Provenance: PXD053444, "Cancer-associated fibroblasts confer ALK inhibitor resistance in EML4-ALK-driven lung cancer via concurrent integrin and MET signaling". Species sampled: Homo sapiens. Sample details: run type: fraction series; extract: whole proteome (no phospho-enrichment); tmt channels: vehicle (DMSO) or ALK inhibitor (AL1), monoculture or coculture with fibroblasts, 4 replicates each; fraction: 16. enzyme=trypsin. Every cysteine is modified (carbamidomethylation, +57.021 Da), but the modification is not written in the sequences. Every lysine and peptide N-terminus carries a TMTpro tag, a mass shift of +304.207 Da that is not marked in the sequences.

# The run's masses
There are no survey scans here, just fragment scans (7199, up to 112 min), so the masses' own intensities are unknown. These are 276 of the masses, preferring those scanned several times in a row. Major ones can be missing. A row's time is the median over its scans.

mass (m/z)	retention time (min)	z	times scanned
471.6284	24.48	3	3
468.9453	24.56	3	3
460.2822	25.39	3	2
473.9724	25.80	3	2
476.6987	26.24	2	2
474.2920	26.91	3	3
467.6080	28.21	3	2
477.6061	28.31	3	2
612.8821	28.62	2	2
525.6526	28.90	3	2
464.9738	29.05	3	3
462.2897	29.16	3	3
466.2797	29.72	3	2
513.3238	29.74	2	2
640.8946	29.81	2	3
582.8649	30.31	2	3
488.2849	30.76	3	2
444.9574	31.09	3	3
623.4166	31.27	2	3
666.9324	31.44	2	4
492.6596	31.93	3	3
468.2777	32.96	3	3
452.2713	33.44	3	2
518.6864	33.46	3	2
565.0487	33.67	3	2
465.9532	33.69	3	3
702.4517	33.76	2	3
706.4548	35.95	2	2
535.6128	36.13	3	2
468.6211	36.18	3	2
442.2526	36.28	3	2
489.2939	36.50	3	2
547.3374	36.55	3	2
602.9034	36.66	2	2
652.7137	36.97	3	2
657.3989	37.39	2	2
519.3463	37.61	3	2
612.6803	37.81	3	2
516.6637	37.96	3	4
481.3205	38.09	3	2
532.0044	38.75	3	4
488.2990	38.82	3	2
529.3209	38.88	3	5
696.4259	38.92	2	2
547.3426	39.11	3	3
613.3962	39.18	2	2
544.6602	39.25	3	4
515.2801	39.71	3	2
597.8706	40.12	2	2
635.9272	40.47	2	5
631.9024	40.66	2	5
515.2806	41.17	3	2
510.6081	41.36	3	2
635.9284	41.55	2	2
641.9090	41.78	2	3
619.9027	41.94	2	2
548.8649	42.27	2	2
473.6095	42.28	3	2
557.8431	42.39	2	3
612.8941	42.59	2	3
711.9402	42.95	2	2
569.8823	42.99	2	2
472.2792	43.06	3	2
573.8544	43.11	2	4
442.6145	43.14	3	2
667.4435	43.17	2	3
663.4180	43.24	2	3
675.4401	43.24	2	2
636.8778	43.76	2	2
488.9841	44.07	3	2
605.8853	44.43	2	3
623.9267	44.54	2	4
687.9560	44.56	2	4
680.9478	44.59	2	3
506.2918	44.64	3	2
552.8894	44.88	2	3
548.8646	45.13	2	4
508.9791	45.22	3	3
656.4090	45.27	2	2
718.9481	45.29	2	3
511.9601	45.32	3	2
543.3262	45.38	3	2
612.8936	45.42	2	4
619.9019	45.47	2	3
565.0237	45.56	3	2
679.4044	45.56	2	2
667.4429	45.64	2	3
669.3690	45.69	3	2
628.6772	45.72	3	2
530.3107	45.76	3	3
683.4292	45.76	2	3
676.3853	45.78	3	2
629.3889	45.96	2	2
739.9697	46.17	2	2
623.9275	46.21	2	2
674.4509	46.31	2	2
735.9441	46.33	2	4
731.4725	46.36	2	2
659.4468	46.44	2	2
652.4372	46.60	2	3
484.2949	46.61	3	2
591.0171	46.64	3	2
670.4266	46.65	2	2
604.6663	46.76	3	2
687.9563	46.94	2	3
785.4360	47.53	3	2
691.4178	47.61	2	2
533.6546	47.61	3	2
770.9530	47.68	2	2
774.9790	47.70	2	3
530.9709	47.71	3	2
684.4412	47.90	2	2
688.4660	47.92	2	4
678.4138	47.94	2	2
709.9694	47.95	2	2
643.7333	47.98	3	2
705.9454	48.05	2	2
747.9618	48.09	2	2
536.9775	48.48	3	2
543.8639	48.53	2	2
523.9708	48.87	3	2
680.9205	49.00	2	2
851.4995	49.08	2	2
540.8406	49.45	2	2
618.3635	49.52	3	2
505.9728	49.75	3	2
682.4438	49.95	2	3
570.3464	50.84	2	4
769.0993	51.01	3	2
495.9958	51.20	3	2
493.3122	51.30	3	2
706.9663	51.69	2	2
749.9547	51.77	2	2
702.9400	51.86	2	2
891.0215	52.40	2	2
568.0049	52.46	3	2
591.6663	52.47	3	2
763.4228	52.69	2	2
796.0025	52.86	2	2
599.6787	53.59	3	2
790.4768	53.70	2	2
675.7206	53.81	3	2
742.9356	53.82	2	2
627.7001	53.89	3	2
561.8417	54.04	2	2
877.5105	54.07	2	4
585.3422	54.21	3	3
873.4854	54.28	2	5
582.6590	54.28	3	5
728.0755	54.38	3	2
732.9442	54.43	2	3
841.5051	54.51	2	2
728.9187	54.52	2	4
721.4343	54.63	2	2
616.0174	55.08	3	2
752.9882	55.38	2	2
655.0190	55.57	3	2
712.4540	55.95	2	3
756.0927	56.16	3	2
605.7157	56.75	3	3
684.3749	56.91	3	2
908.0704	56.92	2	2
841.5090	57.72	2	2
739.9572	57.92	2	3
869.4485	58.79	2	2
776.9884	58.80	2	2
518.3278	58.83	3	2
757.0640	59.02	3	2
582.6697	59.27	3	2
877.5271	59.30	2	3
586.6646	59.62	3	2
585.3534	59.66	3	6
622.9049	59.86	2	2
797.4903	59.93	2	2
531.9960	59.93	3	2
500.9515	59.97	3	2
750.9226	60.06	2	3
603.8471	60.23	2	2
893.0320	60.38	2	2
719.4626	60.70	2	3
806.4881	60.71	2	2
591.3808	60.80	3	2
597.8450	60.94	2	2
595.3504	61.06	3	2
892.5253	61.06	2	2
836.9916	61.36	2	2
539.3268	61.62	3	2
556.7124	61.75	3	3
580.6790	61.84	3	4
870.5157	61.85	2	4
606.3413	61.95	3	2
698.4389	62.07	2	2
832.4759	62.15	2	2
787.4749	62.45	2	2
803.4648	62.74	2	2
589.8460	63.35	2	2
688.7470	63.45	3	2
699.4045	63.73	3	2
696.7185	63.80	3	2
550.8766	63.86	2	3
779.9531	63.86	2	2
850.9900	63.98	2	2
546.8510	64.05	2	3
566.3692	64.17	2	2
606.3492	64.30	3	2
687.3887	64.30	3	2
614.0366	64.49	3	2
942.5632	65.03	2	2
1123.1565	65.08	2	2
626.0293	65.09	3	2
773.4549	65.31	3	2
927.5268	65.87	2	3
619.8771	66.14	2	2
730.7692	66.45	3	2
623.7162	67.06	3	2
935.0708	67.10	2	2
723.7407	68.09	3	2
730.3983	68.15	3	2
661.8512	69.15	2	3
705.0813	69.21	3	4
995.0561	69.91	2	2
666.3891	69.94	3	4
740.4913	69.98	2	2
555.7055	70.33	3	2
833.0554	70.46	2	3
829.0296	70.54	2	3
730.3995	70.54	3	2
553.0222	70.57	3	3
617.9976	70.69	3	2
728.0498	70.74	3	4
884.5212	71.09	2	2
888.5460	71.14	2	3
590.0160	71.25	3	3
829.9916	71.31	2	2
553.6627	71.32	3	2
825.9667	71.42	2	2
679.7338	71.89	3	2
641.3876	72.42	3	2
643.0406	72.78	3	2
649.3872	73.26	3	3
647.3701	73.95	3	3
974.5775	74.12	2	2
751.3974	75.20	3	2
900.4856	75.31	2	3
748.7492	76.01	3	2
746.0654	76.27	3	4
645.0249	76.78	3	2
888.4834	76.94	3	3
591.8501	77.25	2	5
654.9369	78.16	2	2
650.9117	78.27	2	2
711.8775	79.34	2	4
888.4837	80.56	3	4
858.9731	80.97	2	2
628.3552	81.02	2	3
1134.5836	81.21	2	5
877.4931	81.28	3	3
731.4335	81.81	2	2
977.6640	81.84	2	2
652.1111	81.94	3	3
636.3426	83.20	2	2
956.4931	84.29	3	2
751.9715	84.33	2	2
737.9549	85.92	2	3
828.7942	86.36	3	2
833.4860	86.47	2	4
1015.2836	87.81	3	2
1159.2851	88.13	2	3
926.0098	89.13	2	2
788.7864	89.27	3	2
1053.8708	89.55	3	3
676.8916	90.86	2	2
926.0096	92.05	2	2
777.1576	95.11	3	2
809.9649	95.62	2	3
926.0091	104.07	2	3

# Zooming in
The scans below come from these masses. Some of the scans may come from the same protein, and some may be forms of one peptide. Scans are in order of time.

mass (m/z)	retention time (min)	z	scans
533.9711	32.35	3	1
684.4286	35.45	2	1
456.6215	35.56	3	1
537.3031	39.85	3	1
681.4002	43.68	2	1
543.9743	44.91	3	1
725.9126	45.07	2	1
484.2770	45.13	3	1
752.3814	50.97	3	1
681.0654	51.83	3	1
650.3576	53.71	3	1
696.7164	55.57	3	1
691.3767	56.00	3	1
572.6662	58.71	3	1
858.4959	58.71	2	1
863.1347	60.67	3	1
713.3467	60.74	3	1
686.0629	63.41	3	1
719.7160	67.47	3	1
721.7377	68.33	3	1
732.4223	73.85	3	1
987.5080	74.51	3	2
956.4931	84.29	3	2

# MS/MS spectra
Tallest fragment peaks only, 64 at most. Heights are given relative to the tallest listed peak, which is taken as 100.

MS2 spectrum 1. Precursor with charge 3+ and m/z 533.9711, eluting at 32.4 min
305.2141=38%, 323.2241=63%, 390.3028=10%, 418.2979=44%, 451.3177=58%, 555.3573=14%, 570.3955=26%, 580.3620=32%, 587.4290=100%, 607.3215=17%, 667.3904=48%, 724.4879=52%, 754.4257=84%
Top hit: IHGAYSSEK
ID confidence: 0.99
From: Guanine nucleotide-binding protein-like 1 (GNL1, P36915)
Assignments:
305.2141: whole tag
390.3028: a1
418.2979: b1
451.3177: y1
555.3573: b2
580.3620: y2
667.3904: y3
754.4257: y4

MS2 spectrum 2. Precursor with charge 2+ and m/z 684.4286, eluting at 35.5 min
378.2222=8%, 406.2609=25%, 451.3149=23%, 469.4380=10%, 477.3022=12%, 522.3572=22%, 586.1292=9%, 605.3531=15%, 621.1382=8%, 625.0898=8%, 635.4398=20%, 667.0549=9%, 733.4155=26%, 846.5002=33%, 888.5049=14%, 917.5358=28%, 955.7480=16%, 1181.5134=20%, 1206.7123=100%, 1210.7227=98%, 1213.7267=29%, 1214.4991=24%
Top hit: TAQQIAK
ID confidence: 0.99
From: RNA-binding protein 10 (RBM10, P98175) (or a close relative)
Assignments:
406.2609: b1
451.3149: y1
477.3022: b2
522.3572: y2
605.3531: b3
635.4398: y3
733.4155: b4
846.5002: b5
917.5358: b6

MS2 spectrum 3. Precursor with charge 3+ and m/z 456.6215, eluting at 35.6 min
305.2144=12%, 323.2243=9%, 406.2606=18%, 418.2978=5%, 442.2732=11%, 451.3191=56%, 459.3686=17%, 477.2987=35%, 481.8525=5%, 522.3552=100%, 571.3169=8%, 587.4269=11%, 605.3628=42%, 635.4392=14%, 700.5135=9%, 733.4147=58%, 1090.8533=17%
Same neutral mass as scan 2, in a different charge state and at about the same time. Shared peaks include that scan's b1, b2, b4, y1, y2 and y3.
Top hit: TAQQIAK
ID confidence: 0.99
From: RNA-binding protein 10 (RBM10, P98175) (or a close relative)
Assignments:
305.2144: whole tag
406.2606: b1
451.3191: y1
477.2987: b2
522.3552: y2
635.4392: y3
733.4147: b4

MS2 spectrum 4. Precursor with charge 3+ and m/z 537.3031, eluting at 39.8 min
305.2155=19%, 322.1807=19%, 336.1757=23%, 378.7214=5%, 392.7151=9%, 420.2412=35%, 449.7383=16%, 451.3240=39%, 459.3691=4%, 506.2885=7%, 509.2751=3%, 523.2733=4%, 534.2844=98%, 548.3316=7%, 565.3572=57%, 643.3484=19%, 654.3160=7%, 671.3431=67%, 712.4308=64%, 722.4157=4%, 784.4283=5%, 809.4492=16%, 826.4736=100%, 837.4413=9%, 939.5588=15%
Top hit: DNHLNFNK
ID confidence: 0.99
From: Intersectin-1 (ITSN1, Q15811)
Assignments:
305.2155: whole tag
336.1757: b3++
392.7151: b4++
420.2412: b1
449.7383: b5++
451.3240: y1
506.2885: a2
523.2733: b6++
534.2844: b2
548.3316: y2-NH3
565.3572: y2
643.3484: a3
654.3160: b3-NH3
671.3431: b3
712.4308: y3
784.4283: b4
809.4492: y4-NH3
826.4736: y4
939.5588: y5

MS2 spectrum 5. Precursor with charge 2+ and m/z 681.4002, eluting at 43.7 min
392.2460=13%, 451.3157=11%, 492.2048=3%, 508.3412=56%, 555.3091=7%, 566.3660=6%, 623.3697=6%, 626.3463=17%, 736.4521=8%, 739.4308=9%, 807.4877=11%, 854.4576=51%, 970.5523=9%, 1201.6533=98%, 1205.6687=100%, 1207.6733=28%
Top hit: SYALDGK
ID confidence: 0.99
From: Regulator of microtubule dynamics protein 3 (RMDN3, Q96TC7)
Assignments:
392.2460: b1
451.3157: y1
508.3412: y2
555.3091: b2
623.3697: y3
626.3463: b3
736.4521: y4
739.4308: b4
807.4877: y5
854.4576: b5
970.5523: y6

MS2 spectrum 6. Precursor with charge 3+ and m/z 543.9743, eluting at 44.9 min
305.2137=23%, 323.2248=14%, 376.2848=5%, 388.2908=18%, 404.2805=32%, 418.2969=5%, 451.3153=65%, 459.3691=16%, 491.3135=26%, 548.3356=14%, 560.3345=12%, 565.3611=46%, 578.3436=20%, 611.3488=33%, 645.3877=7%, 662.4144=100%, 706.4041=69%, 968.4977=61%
Top hit: VSSQFDPNK
ID confidence: 0.99
From: Exosome complex component 10 (EXOSC10, Q01780)
Assignments:
305.2137: whole tag
376.2848: a1
404.2805: b1
451.3153: y1
491.3135: b2
548.3356: y2-NH3
560.3345: b3-H2O
565.3611: y2
578.3436: b3
645.3877: y3-NH3
662.4144: y3
706.4041: b4
968.4977: b6

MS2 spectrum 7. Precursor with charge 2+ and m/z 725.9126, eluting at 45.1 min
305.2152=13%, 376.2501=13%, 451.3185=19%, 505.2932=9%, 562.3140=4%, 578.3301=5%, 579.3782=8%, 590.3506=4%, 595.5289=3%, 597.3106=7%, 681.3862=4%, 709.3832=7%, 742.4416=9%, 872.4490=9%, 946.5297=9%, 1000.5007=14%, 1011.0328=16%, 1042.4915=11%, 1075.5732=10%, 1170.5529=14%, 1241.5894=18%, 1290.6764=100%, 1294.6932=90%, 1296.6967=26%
Top hit: AEGFYQK
ID confidence: 0.99
From: Microtubule-associated protein 1A (MAP1A, P78559)
Assignments:
305.2152: whole tag
376.2501: b1
451.3185: y1
505.2932: b2
562.3140: b3
579.3782: y2
681.3862: a4
709.3832: b4
742.4416: y3
872.4490: b5
946.5297: y5
1000.5007: b6
1075.5732: y6

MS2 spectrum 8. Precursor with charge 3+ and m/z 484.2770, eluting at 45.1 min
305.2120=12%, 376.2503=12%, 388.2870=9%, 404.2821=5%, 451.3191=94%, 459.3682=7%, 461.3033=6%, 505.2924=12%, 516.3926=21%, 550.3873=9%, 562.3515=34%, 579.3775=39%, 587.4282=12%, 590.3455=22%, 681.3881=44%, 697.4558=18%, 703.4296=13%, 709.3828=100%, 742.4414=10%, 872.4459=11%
Same neutral mass as scan 7, in a different charge state and at about the same time. Recurring here: scan 7's b1, b2, b4, b5, y1, y2 and y3.
Top hit: AEGFYQK
ID confidence: 0.99
From: Microtubule-associated protein 1A (MAP1A, P78559)
Assignments:
305.2120: whole tag
376.2503: b1
451.3191: y1
505.2924: b2
562.3515: y2-NH3
579.3775: y2
681.3881: a4
709.3828: b4
742.4414: y3
872.4459: b5

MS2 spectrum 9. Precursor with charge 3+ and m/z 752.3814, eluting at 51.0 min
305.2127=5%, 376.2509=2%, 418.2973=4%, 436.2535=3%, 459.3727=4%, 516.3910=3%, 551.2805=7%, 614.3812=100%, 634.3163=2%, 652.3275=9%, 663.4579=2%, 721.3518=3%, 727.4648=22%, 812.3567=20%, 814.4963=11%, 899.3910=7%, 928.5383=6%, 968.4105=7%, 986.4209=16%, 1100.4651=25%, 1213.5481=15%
Top hit: MDTCSSNLNNSIYK
ID confidence: 0.99
From: Proteinase-activated receptor 1 (F2R, P25116)
Assignments:
305.2127: whole tag
436.2535: b1
551.2805: b2
614.3812: y2
634.3163: b3-H2O
652.3275: b3
727.4648: y3
812.3567: b4
814.4963: y4
899.3910: b5
928.5383: y5
968.4105: b6-H2O
986.4209: b6
1100.4651: b7
1213.5481: b8

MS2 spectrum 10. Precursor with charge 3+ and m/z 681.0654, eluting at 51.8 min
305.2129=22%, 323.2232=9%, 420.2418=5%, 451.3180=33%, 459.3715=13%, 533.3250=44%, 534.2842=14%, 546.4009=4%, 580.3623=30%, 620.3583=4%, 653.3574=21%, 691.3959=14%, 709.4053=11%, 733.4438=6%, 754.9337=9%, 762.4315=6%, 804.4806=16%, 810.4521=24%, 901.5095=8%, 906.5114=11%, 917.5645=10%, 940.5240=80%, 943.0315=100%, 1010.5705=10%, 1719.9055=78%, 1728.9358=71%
Top hit: LDSAARLSLTEEK
ID confidence: 0.99
From: ATP-binding cassette sub-family D member 1 (ABCD1, P33897)
Assignments:
305.2129: whole tag
451.3180: y1
533.3250: b2
580.3623: y2
620.3583: b3
691.3959: b4
709.4053: y3
754.9337: y11++
762.4315: b5
810.4521: y4
901.5095: b6-NH3
906.5114: y5-NH3
1010.5705: y6

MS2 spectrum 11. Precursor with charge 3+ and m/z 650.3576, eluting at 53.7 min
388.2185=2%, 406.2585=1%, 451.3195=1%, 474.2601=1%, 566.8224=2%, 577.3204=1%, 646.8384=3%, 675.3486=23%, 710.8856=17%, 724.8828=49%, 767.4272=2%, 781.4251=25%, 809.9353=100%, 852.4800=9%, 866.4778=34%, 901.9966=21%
Top hit: TGNAGSRLACGVIGIAQ
ID confidence: 0.99
From: Superoxide dismutase [Cu-Zn] (SOD1, P00441)
Assignments:
388.2185: y4
406.2585: b1
566.8224: b9++
577.3204: b3
646.8384: b10++
675.3486: b11++
724.8828: b12++
781.4251: b13++
809.9353: b14++
866.4778: b15++
901.9966: b16++

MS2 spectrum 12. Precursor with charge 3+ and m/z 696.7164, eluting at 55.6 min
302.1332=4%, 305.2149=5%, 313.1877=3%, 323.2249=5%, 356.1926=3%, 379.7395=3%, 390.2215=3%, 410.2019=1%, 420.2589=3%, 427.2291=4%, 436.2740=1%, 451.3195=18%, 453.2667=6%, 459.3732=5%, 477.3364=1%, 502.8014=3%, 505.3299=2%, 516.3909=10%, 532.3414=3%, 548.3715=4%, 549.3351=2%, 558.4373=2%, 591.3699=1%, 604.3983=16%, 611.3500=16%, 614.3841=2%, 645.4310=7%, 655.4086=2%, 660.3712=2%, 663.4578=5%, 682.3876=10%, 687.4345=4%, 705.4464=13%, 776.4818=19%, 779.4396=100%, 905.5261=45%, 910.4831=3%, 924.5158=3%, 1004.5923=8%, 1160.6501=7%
Top hit: SIVTAEVSSMPACK
ID confidence: 0.99
From: Trafficking protein particle complex subunit 6B (TRAPPC6B, Q86SZ2)
Assignments:
302.1332: int. TAE
305.2149: whole tag
390.2215: y4++
451.3195: y1
477.3364: a2
505.3299: b2
604.3983: b3
611.3500: y2
682.3876: y3
687.4345: b4-H2O
705.4464: b4
776.4818: b5
779.4396: y4
905.5261: b6
910.4831: y5
1004.5923: b7
1160.6501: b9-H2O

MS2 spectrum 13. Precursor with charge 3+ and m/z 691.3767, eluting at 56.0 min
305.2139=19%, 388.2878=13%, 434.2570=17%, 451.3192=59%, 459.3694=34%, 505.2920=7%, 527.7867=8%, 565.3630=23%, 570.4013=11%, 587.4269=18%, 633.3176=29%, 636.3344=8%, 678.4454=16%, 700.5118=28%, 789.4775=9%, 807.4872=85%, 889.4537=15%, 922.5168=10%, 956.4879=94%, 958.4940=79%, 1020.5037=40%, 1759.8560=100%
Top hit: EAMNRMIDELNK
ID confidence: 0.99
From: Ankycorbin (RAI14, Q9P0K7)
Assignments:
305.2139: whole tag
434.2570: b1
451.3192: y1
505.2920: b2
565.3630: y2
633.3176: b8++
636.3344: b3
678.4454: y3
789.4775: y4-H2O
807.4872: y4
889.4537: b5-NH3
922.5168: y5

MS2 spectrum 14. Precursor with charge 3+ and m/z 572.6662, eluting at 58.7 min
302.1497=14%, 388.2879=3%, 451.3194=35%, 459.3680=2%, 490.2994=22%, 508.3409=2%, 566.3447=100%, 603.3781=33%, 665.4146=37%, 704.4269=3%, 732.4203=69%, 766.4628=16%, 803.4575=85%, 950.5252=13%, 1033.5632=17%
Top hit: ANLEAFTVDK
ID confidence: 0.99
From: Kinesin-1 heavy chain (KIF5B, P33176)
Assignments:
451.3194: y1
566.3447: y2
603.3781: b3
665.4146: y3
704.4269: a4
732.4203: b4
766.4628: y4
803.4575: b5
950.5252: b6
1033.5632: b7-H2O

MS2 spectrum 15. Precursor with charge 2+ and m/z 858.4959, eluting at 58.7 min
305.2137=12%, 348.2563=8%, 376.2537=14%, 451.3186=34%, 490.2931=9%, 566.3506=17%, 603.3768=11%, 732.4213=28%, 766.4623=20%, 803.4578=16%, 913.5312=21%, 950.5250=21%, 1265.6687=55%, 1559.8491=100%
Same neutral mass as scan 14, in a different charge state and at about the same time. Shared peaks include scan 14's b3, b4, b5, b6, y1, y2 and y4.
Top hit: ANLEAFTVDK
ID confidence: 0.99
From: Kinesin-1 heavy chain (KIF5B, P33176)
Assignments:
305.2137: whole tag
348.2563: a1
376.2537: b1
451.3186: y1
490.2931: b2
566.3506: y2
603.3768: b3
732.4213: b4
766.4623: y4
803.4578: b5
913.5312: y5
950.5250: b6
1265.6687: b9

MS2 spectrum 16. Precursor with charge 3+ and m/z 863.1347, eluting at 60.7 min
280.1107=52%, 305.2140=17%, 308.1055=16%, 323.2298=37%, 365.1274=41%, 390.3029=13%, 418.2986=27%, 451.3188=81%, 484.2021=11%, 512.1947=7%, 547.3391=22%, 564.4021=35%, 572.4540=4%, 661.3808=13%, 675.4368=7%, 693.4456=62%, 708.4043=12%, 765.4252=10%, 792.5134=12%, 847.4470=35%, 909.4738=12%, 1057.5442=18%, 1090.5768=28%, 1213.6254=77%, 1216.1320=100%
Top hit: LENGEIETIARFGSGPCK as its M+1 isotope
ID confidence: 0.90
From: Adipocyte plasma membrane-associated protein (APMAP, Q9HDC9)
Assignments:
305.2140: whole tag
390.3029: a1
418.2986: b1
451.3188: y1
547.3391: b2
661.3808: b3
708.4043: y3
765.4252: y4
847.4470: b5
909.4738: y6

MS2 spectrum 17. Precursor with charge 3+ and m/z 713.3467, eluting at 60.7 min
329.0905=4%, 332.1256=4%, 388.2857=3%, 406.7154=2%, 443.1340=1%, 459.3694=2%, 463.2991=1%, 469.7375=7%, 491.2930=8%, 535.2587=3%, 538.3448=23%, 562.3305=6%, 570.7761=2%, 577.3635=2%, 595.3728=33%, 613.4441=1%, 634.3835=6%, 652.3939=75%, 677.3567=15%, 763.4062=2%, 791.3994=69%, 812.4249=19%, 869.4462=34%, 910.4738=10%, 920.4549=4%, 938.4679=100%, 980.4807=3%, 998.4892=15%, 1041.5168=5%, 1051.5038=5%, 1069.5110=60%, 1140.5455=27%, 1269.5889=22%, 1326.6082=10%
Top hit: WADNFMAEGCGGSK
ID confidence: 0.99
From: Solute carrier family 35 member F6 (SLC35F6, Q8N357)
Assignments:
332.1256: int. MAE
406.7154: y5++
463.2991: a1
491.2930: b1
562.3305: b2
577.3635: y3-H2O
595.3728: y3
634.3835: y4-H2O
652.3939: y4
677.3567: b3
763.4062: a4
791.3994: b4
812.4249: y5
869.4462: y6
910.4738: a5
920.4549: b5-H2O
938.4679: b5
980.4807: y7-H2O
998.4892: y7
1041.5168: a6
1051.5038: b6-H2O
1069.5110: b6
1140.5455: b7
1269.5889: b8
1326.6082: b9

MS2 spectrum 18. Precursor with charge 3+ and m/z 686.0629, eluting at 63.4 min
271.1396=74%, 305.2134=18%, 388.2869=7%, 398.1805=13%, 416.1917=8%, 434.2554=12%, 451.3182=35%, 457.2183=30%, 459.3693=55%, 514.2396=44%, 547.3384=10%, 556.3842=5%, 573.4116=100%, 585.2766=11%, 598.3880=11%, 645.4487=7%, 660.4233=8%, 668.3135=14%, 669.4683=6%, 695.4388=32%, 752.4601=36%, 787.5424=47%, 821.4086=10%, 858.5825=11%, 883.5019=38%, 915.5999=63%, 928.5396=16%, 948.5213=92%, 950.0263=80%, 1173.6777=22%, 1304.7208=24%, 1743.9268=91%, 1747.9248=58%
Top hit: ELIREVEMGPFK
ID confidence: 0.99
From: Cullin-associated NEDD8-dissociated protein 1 (CAND1, Q86VP6)
Assignments:
305.2134: whole tag
434.2554: b1
451.3182: y1
547.3384: b2
598.3880: y2
660.4233: b3
695.4388: y3
752.4601: y4
883.5019: y5
928.5396: b5-NH3
1173.6777: b7
1304.7208: b8

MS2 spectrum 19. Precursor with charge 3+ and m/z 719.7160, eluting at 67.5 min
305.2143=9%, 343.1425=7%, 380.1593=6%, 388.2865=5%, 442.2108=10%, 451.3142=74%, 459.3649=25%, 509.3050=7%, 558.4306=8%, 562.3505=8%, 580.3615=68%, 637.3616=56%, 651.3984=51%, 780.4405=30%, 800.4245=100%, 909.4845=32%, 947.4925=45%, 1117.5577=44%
Top hit: GFQYFSTLEEAEK
ID confidence: 0.99
From: Sodium-independent sulfate anion transporter (SLC26A11, Q86WA9)
Assignments:
305.2143: whole tag
451.3142: y1
509.3050: b2
562.3505: y2-H2O
580.3615: y2
637.3616: b3
651.3984: y3
780.4405: y4
800.4245: b4
909.4845: y5
947.4925: b5
1117.5577: b7-H2O

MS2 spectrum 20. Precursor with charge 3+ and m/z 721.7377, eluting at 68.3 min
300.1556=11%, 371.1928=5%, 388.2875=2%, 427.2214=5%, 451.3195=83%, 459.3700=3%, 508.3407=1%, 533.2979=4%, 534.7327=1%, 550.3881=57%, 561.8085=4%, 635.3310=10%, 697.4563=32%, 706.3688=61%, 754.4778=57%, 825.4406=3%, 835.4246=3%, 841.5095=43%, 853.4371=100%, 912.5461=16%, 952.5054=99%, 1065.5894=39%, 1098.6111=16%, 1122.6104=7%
Top hit: SGGEAFVLGEASGFVK
ID confidence: 0.99
From: Sorting nexin-18 (SNX18, Q96RF0)
Assignments:
300.1556: int. LGE
371.1928: int. LGEA
451.3195: y1
550.3881: y2
635.3310: b4
697.4563: y3
706.3688: b5
754.4778: y4
825.4406: a6
835.4246: b6-H2O
841.5095: y5
853.4371: b6
912.5461: y6
952.5054: b7
1065.5894: b8
1098.6111: y8
1122.6104: b9

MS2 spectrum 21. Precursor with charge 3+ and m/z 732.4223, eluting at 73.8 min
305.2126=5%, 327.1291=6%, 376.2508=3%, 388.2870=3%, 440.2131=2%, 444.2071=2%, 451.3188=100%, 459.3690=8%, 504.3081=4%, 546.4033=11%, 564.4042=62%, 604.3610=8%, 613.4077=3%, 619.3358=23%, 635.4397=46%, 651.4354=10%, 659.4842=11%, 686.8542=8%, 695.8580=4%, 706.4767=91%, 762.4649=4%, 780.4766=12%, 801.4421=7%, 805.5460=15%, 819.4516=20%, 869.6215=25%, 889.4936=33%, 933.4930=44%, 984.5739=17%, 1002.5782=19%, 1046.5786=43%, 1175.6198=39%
Top hit: AQDLSNLENTVAALK
ID confidence: 0.99
From: Leucine zipper transcription factor-like protein 1 (LZTFL1, Q9NQ48)
Assignments:
305.2126: whole tag
376.2508: b1
444.2071: int. QDLS
451.3188: y1
504.3081: b2
564.4042: y2
619.3358: b3
635.4397: y3
706.4767: y4
801.4421: b5-H2O
805.5460: y5
819.4516: b5
933.4930: b6
1046.5786: b7
1175.6198: b8
Probable co-eluting peptide: GIELGDIQSSIESIK (3+), giving b3 604.3610, y3 651.4354, y4 780.4766, b6 889.4936, b7 1002.5782

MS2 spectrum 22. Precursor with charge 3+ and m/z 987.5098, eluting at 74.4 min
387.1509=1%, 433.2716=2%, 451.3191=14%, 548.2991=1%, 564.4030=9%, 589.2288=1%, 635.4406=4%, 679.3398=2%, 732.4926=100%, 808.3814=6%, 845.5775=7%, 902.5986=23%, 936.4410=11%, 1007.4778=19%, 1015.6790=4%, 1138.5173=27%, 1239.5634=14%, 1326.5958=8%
Top hit: QDMEQAMTSSEMANSLGLPALK
ID confidence: 0.99
From: ADP-ribosylation factor-like protein 1 (ARL1, P40616)
Assignments:
433.2716: b1
451.3191: y1
548.2991: b2
564.4030: y2
635.4406: y3
679.3398: b3
732.4926: y4
808.3814: b4
845.5775: y5
902.5986: y6
936.4410: b5
1007.4778: b6
1015.6790: y7
1138.5173: b7
1239.5634: b8
1326.5958: b9

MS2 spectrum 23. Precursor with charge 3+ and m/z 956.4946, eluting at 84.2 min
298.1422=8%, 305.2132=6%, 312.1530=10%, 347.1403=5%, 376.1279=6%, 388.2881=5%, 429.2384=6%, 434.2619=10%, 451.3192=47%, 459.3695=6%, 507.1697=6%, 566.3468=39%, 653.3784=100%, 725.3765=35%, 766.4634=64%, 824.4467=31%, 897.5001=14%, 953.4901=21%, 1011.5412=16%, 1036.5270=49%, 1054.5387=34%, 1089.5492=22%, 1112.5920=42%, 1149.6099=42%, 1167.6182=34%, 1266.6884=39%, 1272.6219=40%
Top hit: EYQVETIVDTLCTNMLSDK
ID confidence: 0.99
From: Cullin-associated NEDD8-dissociated protein 1 (CAND1, Q86VP6)
Assignments:
305.2132: whole tag
347.1403: int. TNM
376.1279: int. CTN
434.2619: b1
451.3192: y1
507.1697: int. CTNM
566.3468: y2
653.3784: y3
725.3765: b3
766.4634: y4
824.4467: b4
897.5001: y5
953.4901: b5
1011.5412: y6
1036.5270: b6-H2O
1054.5387: b6
1112.5920: y7
1149.6099: b7-H2O
1167.6182: b7
1266.6884: b8
1272.6219: y8

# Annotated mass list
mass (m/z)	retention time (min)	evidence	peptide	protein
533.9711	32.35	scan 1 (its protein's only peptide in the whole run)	IHGAYSSEK	GNL1 (rests on one peptide)
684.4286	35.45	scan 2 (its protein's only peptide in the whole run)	TAQQIAK	RBM10 (or a close relative) (rests on one peptide)
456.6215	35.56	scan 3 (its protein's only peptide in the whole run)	TAQQIAK	RBM10 (or a close relative) (rests on one peptide)
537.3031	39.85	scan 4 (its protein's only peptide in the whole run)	DNHLNFNK	ITSN1 (rests on one peptide)
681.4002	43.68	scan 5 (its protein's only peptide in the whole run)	SYALDGK	RMDN3 (rests on one peptide)
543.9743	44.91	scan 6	VSSQFDPNK	EXOSC10
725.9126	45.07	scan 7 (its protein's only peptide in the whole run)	AEGFYQK	MAP1A (rests on one peptide)
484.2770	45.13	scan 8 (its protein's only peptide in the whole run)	AEGFYQK	MAP1A (rests on one peptide)
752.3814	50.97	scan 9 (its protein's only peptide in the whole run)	MDTCSSNLNNSIYK	F2R (rests on one peptide)
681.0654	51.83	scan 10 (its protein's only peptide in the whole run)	LDSAARLSLTEEK	ABCD1 (rests on one peptide)
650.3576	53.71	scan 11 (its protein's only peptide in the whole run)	TGNAGSRLACGVIGIAQ	SOD1 (rests on one peptide)
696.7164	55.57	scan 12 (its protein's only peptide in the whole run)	SIVTAEVSSMPACK	TRAPPC6B (rests on one peptide)
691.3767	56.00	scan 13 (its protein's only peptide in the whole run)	EAMNRMIDELNK	RAI14 (rests on one peptide)
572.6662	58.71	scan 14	ANLEAFTVDK	KIF5B
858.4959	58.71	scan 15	ANLEAFTVDK	KIF5B
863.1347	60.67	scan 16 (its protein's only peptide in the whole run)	LENGEIETIARFGSGPCK as its M+1 isotope	APMAP (rests on one peptide)
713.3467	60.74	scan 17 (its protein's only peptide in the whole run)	WADNFMAEGCGGSK	SLC35F6 (rests on one peptide)
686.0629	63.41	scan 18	ELIREVEMGPFK	CAND1
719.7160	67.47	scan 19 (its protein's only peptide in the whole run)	GFQYFSTLEEAEK	SLC26A11 (rests on one peptide)
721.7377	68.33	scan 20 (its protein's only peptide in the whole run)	SGGEAFVLGEASGFVK	SNX18 (rests on one peptide)
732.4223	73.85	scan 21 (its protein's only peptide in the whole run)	AQDLSNLENTVAALK	LZTFL1 (rests on one peptide)
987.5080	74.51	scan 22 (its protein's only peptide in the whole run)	QDMEQAMTSSEMANSLGLPALK	ARL1 (rests on one peptide)
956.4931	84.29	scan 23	EYQVETIVDTLCTNMLSDK	CAND1

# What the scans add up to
- Scans 18 and 23: 2 peptides of Cullin-associated NEDD8-dissociated protein 1 (CAND1, Q86VP6). These scans cover residues 81-99 and 1061-1072 of its 1230 residues.